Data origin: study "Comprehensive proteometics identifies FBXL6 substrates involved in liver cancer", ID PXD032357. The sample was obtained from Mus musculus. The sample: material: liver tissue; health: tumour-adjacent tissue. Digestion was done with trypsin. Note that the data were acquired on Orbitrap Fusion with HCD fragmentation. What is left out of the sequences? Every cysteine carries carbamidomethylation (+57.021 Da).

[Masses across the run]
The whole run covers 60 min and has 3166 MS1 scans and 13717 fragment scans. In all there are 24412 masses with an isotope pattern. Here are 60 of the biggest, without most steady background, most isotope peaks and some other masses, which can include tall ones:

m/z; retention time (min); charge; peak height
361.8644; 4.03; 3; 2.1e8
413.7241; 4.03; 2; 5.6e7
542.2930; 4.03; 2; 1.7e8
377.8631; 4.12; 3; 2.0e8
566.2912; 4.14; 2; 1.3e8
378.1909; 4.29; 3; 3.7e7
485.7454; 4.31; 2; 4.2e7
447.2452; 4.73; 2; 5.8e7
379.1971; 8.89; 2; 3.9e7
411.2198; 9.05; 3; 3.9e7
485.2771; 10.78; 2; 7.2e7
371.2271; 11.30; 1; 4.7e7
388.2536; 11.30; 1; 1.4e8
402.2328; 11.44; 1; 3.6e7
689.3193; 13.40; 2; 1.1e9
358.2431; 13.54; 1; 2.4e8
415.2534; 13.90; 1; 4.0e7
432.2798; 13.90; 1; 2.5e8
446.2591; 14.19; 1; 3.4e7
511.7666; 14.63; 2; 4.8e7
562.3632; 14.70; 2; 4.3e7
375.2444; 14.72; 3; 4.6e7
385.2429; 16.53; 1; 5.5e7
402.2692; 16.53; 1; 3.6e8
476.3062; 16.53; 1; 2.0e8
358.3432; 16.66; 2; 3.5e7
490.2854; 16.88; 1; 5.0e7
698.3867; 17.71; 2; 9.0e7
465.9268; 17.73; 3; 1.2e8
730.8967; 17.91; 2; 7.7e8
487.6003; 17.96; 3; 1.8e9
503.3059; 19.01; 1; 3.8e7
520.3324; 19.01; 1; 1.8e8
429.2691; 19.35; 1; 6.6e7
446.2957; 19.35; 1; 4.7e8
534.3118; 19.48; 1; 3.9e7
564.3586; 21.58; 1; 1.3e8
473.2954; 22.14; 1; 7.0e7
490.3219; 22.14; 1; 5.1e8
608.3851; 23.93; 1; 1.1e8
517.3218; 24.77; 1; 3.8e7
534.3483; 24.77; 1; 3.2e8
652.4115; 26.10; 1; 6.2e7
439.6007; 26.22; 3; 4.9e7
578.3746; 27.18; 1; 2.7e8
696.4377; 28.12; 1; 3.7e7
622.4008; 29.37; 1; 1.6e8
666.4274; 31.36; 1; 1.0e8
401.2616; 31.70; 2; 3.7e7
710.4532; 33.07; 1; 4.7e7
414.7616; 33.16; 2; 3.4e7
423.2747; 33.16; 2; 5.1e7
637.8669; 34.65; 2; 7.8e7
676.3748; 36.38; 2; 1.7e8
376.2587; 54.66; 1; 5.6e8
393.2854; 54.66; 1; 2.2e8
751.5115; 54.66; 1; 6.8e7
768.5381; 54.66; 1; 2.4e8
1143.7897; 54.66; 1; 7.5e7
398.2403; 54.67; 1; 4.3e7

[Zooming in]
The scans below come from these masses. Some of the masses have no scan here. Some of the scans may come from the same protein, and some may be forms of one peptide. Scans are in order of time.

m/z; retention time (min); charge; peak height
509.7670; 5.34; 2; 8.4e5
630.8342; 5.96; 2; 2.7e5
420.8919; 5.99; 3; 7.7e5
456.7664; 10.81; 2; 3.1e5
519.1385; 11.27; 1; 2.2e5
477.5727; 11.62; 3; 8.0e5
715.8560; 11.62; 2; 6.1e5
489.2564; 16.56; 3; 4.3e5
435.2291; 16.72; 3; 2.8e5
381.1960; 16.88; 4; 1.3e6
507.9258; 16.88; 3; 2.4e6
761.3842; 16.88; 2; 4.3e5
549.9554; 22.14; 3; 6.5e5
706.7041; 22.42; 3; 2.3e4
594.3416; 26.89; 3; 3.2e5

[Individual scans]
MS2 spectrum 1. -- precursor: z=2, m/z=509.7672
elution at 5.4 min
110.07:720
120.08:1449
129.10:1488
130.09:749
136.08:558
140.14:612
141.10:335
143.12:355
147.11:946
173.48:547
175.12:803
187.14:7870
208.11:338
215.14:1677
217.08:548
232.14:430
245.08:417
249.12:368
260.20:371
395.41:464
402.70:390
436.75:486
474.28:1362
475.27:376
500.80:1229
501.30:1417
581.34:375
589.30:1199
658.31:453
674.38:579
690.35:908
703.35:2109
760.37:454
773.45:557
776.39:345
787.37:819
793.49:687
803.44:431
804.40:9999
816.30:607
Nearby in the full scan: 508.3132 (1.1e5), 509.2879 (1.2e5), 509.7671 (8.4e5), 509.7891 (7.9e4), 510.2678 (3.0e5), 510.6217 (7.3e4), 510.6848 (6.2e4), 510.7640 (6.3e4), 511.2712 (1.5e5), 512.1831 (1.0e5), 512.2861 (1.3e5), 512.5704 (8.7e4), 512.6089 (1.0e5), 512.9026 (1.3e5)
Ions assigned: 175.12: y1, 232.14: y2, 474.28: y3, 589.30: y4, 703.35: y5, 804.40: y6, 402.70: y6++, 215.14: b2, 787.37: y6-NH3, 187.14: a2
Sequences that fit:
#1 TITNDK[GG]GR: 0.99
Protein: Heat shock cognate 71 kDa protein (Hspa8, P63017) (or a close relative)

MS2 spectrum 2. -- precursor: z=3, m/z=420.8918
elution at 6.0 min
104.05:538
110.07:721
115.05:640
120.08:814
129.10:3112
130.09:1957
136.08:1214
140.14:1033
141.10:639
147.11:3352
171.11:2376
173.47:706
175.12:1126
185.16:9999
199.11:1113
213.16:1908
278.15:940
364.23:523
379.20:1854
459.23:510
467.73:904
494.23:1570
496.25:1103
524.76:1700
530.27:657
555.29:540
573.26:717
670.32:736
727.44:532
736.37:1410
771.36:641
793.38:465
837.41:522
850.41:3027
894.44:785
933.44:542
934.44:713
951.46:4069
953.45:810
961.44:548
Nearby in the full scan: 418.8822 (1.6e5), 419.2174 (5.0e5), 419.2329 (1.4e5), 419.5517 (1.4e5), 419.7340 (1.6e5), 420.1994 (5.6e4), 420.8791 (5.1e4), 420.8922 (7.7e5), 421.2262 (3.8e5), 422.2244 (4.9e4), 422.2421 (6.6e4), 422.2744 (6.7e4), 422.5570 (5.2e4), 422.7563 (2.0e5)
Ions assigned: 147.11: y1, 278.15: y2, 379.20: y3, 494.23: y4, 736.37: y5, 850.41: y6, 951.46: y7, 524.76: y8++, 213.16: b2, 129.10: y1-H2O, 130.09: y1-NH3, 933.44: y7-H2O, 185.16: a2, 171.11: int. PT-CO, 199.11: int. PT, 573.26: int. TNK[GG]D, 670.32: int. PTNK[GG]D, 771.36: int. PTNK[GG]DT, 104.05: imm. M
Sequences that fit:
#1 LVPTNK[GG]DTMK: 0.99
Protein: Apolipoprotein L 7a (Apol7a, B2RT54)

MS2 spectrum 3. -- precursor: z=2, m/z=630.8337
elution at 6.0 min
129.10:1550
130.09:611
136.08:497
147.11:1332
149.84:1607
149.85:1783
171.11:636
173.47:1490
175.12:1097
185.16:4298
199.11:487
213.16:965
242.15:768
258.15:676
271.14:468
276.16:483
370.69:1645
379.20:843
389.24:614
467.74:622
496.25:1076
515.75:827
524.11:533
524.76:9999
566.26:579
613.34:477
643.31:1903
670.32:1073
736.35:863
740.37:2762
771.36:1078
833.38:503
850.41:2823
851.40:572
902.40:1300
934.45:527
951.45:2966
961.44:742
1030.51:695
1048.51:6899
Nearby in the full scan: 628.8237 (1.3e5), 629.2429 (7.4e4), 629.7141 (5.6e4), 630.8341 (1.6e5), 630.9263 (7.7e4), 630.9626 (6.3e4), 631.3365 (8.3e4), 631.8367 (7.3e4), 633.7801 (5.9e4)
Same neutral mass as scan 2, in a different charge state and at about the same time. Shared peaks include that scan's b2, y1, y3, y5, y6, y7 and y8++.
Ions assigned: 147.11: y1, 379.20: y3, 736.35: y5, 850.41: y6, 951.45: y7, 1048.51: y8, 524.76: y8++, 213.16: b2, 129.10: y1-H2O, 130.09: y1-NH3, 833.38: y6-NH3, 1030.51: y8-H2O, 515.75: y8-H2O++, 185.16: a2, 171.11: int. PT-CO, 199.11: int. PT, 670.32: int. PTNK[GG]D, 771.36: int. PTNK[GG]DT
Sequences that fit:
#1 LVPTNK[GG]DTMK: 0.99
Protein: Apolipoprotein L 7a (Apol7a, B2RT54)

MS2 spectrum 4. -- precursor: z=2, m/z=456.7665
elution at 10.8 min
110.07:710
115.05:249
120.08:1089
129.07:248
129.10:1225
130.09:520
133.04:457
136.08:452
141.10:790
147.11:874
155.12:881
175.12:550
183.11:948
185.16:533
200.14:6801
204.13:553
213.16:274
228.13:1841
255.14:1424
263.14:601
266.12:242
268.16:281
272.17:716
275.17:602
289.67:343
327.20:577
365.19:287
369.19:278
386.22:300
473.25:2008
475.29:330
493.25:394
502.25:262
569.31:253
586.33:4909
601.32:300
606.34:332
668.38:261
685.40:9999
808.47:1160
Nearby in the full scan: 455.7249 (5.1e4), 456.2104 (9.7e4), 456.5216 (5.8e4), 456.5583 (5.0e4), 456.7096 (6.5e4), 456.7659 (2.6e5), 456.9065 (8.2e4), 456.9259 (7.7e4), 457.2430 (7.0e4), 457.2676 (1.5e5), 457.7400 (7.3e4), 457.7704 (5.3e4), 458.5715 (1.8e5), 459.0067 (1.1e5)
Ions assigned: 175.12: y1, 272.17: y2, 386.22: y3, 473.25: y4, 586.33: y5, 685.40: y6, 228.13: b2, 327.20: b3, 255.14: y2-NH3, 369.19: y3-NH3, 569.31: y5-NH3, 668.38: y6-NH3, 200.14: a2, 185.16: int. IV-CO, 213.16: int. IV
Sequences that fit:
#1 NIVLSNPR: 0.99
Protein: Enoyl-CoA hydratase domain-containing protein 3, mitochondrial (Echdc3, Q9D7J9)

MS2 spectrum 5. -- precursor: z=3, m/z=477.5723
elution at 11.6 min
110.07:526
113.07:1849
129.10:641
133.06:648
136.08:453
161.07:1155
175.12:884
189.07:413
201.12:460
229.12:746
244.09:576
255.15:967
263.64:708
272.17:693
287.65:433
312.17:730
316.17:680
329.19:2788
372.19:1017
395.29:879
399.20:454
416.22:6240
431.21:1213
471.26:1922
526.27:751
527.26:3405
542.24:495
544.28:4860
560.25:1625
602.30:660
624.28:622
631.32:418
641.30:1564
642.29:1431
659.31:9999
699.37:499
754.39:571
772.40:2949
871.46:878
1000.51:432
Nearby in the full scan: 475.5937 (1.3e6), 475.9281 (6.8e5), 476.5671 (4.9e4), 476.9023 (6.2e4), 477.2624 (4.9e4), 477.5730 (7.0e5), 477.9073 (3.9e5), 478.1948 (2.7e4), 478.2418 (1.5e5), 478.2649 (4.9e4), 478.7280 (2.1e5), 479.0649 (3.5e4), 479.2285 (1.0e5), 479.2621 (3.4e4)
Ions assigned: 175.12: y1, 272.17: y2, 329.19: y3, 416.22: y4, 544.28: y5, 871.46: y8, 1000.51: y9, 189.07: b2, 431.21: b3, 560.25: b4, 659.31: b5, 772.40: b6, 255.15: y2-NH3, 312.17: y3-NH3, 399.20: y4-NH3, 526.27: y5-H2O, 527.26: y5-NH3, 263.64: y5-H2O++, 542.24: b4-H2O, 641.30: b5-H2O, 642.29: b5-NH3, 754.39: b6-H2O, 161.07: a2, 631.32: a5, 201.12: int. EV-CO, 229.12: int. EV, 244.09: int. DQ, 372.19: int. K[GG]E, 471.26: int. K[GG]EV, 602.30: int. MK[GG]EV
Sequences that fit:
#1 GMK[GG]EVLDQSGPR: 0.99
Protein: Apolipoprotein L 7a (Apol7a, B2RT54)

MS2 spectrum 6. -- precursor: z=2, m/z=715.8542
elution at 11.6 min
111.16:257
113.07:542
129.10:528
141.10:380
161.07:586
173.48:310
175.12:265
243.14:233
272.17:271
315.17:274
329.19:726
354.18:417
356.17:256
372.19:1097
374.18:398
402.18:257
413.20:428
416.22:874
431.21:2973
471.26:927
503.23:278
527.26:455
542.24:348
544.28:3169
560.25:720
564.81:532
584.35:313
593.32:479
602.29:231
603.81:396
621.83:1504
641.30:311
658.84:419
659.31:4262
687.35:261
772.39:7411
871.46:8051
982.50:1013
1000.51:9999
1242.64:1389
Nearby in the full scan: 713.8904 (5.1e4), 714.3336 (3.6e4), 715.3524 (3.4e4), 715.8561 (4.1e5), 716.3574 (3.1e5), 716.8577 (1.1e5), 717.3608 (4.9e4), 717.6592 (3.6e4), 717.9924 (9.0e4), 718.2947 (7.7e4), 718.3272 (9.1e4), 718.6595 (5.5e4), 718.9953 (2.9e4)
Same neutral mass as scan 5, at another charge and at about the same time. Shared peaks include scan 5's b6, y1, y2, y3, y4, y5, y8 and y9.
Ions assigned: 175.12: y1, 272.17: y2, 329.19: y3, 416.22: y4, 544.28: y5, 871.46: y8, 1000.51: y9, 1242.64: y10, 621.83: y10++, 687.35: y11++, 431.21: b3, 560.25: b4, 659.31: b5, 772.39: b6, 527.26: y5-NH3, 982.50: y9-H2O, 413.20: b3-H2O, 542.24: b4-H2O, 641.30: b5-H2O, 161.07: a2, 354.18: int. K[GG]E-H2O, 372.19: int. K[GG]E, 374.18: int. MK[GG], 471.26: int. K[GG]EV, 503.23: int. MK[GG]E, 602.29: int. MK[GG]EV
Sequences that fit:
#1 GMK[GG]EVLDQSGPR: 0.99
Protein: Apolipoprotein L 7a (Apol7a, B2RT54)

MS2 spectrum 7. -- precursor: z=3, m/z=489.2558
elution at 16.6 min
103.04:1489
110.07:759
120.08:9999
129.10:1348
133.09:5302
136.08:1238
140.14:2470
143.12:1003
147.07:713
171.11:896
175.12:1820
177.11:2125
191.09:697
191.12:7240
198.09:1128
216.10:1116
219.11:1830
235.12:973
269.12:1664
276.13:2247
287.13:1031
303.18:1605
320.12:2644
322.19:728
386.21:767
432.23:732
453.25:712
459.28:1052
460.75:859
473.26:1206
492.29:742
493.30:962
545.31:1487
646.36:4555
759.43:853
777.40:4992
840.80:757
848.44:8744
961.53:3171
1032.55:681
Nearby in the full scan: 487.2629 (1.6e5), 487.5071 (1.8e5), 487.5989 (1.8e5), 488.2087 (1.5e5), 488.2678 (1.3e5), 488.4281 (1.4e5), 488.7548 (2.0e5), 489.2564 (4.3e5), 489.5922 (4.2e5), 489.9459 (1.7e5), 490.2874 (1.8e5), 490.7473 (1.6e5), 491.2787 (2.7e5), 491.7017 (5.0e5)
Ions assigned: 175.12: y1, 303.18: y3, 545.31: y4, 646.36: y5, 777.40: y6, 848.44: y7, 961.53: y8, 1032.55: y9, 219.11: b2, 276.13: b3, 191.12: a2, 198.09: int. GGT-H2O, 216.10: int. GGT, 287.13: int. GGTA, 120.08: imm. F
Sequences that fit:
#1 AFGGTALAMTK[GG]GAR: 0.99
Protein: Apolipoprotein L 7a (Apol7a, B2RT54)

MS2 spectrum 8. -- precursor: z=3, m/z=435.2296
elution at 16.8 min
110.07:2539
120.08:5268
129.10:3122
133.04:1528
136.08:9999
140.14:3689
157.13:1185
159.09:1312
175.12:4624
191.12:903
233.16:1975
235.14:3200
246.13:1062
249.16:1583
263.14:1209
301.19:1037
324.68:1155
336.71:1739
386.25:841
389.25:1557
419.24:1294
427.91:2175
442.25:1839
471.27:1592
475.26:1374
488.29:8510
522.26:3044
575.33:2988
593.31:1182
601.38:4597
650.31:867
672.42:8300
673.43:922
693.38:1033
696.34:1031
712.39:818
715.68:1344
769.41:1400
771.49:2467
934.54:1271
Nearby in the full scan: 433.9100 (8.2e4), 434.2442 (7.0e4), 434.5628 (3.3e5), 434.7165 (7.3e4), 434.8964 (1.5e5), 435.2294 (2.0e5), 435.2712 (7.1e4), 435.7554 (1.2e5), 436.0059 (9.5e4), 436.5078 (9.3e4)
Ions assigned: 175.12: y1, 419.24: y3, 442.25: y7++, 522.26: y8++, 769.41: y6-NH3, 233.16: a2, 120.08: imm. F, 133.04: imm. C(cam)
Sequences that fit:
#1 FICPPNRPFR: 0.99
Protein: Prolow-density lipoprotein receptor-related protein 1 (Lrp1, Q91ZX7)
Looks chimeric with: KKLYCIYVAIGQKR, charge 4, m/z 435.76; its peaks: 488.29: y4, 601.38: y5, 672.42: y6, 771.49: y7, 934.54: y8

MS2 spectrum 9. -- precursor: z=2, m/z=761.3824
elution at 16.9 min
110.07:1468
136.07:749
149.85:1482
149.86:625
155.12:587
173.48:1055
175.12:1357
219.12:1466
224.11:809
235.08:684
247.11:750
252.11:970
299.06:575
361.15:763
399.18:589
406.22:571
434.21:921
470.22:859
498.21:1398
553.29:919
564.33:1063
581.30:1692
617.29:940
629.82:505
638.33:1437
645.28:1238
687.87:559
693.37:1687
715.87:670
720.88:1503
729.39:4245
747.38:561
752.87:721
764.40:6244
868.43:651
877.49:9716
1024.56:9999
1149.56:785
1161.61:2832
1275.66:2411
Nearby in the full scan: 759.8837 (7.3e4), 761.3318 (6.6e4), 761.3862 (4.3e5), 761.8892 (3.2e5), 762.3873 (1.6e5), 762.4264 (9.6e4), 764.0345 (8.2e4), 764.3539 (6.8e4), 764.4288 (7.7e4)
Ions assigned: 175.12: y1, 564.33: y3, 693.37: y4, 764.40: y5, 877.49: y6, 1024.56: y7, 1161.61: y8, 1275.66: y9, 638.33: y9++, 687.87: y10++, 247.11: b2, 361.15: b3, 498.21: b4, 645.28: b5, 747.38: y5-NH3, 629.82: y9-NH3++, 434.21: b4-CH4SO, 219.12: a2, 470.22: a4, 617.29: a5, 729.39: p-CH4SO++, 752.87: p-NH3++, 224.11: int. NH-CO, 252.11: int. NH, 399.18: int. NHF, 110.07: imm. H
Sequences that fit:
#1 M[Oxidation]VNHFIAEFK[GG]R: 0.99
Protein: Heat shock cognate 71 kDa protein (Hspa8, P63017)

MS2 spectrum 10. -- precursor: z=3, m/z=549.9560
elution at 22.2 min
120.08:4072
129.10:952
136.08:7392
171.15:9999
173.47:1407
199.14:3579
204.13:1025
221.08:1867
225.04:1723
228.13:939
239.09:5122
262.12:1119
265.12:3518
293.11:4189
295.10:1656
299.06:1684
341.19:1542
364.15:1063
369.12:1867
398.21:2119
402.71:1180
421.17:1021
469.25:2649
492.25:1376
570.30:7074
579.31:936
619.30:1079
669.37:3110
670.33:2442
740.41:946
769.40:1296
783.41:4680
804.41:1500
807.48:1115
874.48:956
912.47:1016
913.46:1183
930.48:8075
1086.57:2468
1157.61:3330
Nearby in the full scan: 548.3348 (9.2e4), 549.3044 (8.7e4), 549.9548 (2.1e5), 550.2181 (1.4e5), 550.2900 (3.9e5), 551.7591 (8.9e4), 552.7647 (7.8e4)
Ions assigned: 204.13: y2, 341.19: y3, 398.21: y4, 469.25: y5, 570.30: y6, 669.37: y7, 783.41: y8, 930.48: y9, 1086.57: y11, 1157.61: y12, 579.31: y12++, 199.14: b2, 619.30: b6, 129.10: y1-H2O, 912.47: y9-H2O, 913.46: y9-NH3, 171.15: a2, 228.13: int. AGV, 262.12: int. FN, 265.12: int. YE-CO, 293.11: int. YE, 364.15: int. YEA, 421.17: int. YEAG, 120.08: imm. F, 136.08: imm. Y
Sequences that fit:
#1 VVYEAGVFNVTAGHGK: 0.99
Protein: Dihydropyrimidinase (Dpys, Q9EQF5)

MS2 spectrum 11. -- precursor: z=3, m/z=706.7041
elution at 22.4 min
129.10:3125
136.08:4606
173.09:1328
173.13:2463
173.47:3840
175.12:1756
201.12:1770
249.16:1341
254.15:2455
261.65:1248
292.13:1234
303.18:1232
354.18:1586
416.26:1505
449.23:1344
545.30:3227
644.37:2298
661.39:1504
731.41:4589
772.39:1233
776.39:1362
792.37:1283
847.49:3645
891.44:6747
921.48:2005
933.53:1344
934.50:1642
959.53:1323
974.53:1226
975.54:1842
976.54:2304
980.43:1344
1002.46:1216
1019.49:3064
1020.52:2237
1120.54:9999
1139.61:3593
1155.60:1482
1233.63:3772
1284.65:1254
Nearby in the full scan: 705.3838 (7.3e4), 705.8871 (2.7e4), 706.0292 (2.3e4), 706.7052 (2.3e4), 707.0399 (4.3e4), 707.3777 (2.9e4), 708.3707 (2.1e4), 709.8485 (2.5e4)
Ions assigned: 175.12: y1, 303.18: y2, 416.26: y3, 545.30: y4, 644.37: y5, 731.41: y6, 891.44: y7, 1019.49: y8, 1120.54: y9, 1233.63: y10, 201.12: b2, 1002.46: y8-NH3, 173.13: a2
Sequences that fit:
#1 ISSNIQK[GG]ITQCSVEIQR: 0.99
Protein: Syntaxin-7 (Stx7, O70439)

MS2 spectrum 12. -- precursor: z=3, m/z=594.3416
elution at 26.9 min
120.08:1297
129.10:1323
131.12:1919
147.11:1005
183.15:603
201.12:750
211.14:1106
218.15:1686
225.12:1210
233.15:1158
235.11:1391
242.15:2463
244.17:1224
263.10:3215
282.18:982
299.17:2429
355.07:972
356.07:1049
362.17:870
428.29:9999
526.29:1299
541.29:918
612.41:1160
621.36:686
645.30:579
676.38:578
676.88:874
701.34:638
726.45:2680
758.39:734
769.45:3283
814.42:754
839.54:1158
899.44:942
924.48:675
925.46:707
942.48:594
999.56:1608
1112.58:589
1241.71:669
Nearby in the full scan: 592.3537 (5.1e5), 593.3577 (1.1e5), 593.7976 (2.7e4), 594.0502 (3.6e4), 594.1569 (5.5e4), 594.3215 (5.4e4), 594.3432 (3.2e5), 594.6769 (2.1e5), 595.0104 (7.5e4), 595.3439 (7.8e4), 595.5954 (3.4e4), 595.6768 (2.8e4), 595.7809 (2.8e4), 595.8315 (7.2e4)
Ions assigned: 147.11: y1, 218.15: y2, 428.29: y4, 612.41: y6, 726.45: y7, 839.54: y8, 999.56: y9, 1241.71: y10, 621.36: y10++, 242.15: b2, 299.17: b3, 942.48: b7, 129.10: y1-H2O, 201.12: y2-NH3, 225.12: b2-NH3, 924.48: b7-H2O, 925.46: b7-NH3, 183.15: int. IP-CO, 211.14: int. IP, 282.18: int. AIP
Sequences that fit:
#1 LQGIQK[GG]CINAIPLAK: 0.99
Protein: Apolipoprotein L 7a (Apol7a, B2RT54)

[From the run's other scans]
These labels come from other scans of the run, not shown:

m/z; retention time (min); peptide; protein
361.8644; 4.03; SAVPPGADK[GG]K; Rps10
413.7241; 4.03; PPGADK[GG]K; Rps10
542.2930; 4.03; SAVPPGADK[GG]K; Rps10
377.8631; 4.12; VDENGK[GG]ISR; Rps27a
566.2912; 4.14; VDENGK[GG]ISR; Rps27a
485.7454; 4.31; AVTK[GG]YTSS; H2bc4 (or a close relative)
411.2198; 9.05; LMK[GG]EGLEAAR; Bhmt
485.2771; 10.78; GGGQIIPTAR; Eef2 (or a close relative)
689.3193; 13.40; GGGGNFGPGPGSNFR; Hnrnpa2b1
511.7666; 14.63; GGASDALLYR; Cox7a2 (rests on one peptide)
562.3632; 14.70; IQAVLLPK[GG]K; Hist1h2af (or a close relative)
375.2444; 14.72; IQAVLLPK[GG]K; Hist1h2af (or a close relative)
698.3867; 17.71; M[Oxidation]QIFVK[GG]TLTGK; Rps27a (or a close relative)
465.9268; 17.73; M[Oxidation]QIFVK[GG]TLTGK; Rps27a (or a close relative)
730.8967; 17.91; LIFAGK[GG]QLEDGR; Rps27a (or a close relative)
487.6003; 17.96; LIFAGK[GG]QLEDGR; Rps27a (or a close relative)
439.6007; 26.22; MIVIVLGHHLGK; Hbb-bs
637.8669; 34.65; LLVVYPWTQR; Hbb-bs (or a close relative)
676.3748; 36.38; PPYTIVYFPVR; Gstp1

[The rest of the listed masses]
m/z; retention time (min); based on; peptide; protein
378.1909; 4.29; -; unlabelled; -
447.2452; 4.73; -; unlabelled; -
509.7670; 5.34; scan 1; TITNDK[GG]GR; Hspa8 (or a close relative)
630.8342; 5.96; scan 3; LVPTNK[GG]DTMK; Apol7a
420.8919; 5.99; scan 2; LVPTNK[GG]DTMK; Apol7a
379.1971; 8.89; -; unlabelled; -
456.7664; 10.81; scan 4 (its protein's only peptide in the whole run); NIVLSNPR; Echdc3 (rests on one peptide)
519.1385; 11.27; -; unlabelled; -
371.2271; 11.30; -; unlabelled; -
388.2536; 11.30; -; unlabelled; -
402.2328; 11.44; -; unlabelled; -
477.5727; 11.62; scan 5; GMK[GG]EVLDQSGPR; Apol7a
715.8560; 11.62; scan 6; GMK[GG]EVLDQSGPR; Apol7a
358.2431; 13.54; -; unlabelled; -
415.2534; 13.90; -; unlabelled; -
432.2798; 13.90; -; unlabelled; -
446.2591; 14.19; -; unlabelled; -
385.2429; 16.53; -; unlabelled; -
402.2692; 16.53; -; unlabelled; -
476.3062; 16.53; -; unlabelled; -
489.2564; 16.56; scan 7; AFGGTALAMTK[GG]GAR; Apol7a
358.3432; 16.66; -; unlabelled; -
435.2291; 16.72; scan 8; FICPPNRPFR; Lrp1
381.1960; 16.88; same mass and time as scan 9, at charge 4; M[Oxidation]VNHFIAEFK[GG]R; Hspa8
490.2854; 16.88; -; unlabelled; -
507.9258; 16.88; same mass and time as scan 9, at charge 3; M[Oxidation]VNHFIAEFK[GG]R; Hspa8
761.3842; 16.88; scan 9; M[Oxidation]VNHFIAEFK[GG]R; Hspa8
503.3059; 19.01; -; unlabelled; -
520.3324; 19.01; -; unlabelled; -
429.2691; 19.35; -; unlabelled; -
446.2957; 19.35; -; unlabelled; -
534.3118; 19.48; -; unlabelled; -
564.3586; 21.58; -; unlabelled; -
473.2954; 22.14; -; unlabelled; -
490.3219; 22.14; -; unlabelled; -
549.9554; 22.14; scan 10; VVYEAGVFNVTAGHGK; Dpys
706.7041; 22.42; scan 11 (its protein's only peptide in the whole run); ISSNIQK[GG]ITQCSVEIQR; Stx7 (rests on one peptide)
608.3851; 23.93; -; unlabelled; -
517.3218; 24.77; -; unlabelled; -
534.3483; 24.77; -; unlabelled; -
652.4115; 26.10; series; likely a PEG-type polymer or detergent, in a series with steps of C2H4O; -
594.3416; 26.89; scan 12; LQGIQK[GG]CINAIPLAK; Apol7a
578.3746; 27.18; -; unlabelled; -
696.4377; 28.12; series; likely a PEG-type polymer or detergent, in a series with steps of C2H4O; -
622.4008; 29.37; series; likely a PEG-type polymer or detergent, in a series with steps of C2H4O; -
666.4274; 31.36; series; likely a PEG-type polymer or detergent, in a series with steps of C2H4O; -
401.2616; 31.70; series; likely a PEG-type polymer or detergent, in a series with steps of C2H4O; -
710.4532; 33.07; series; likely a PEG-type polymer or detergent, in a series with steps of C2H4O; -
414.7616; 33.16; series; likely a PEG-type polymer or detergent, in a series with steps of C2H4O; -
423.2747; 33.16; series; likely a PEG-type polymer or detergent, in a series with steps of C2H4O; -
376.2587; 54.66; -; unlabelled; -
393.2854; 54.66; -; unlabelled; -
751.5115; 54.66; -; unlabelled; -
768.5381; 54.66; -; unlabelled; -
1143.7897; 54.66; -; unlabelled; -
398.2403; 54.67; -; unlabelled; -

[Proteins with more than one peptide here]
- Scans 1 and 9: 2 peptides of Heat shock cognate 71 kDa protein (Hspa8, P63017). These scans cover residues 237-247 and 502-509 of its 646 residues. 1 of the peptides could also come from a close relative.
- Scans 2, 3, 5, 6, 7 and 12: 4 peptides of Apolipoprotein L 7a (Apol7a, B2RT54). These scans cover residues 269-290, 302-316 and 345-358 of its 418 residues.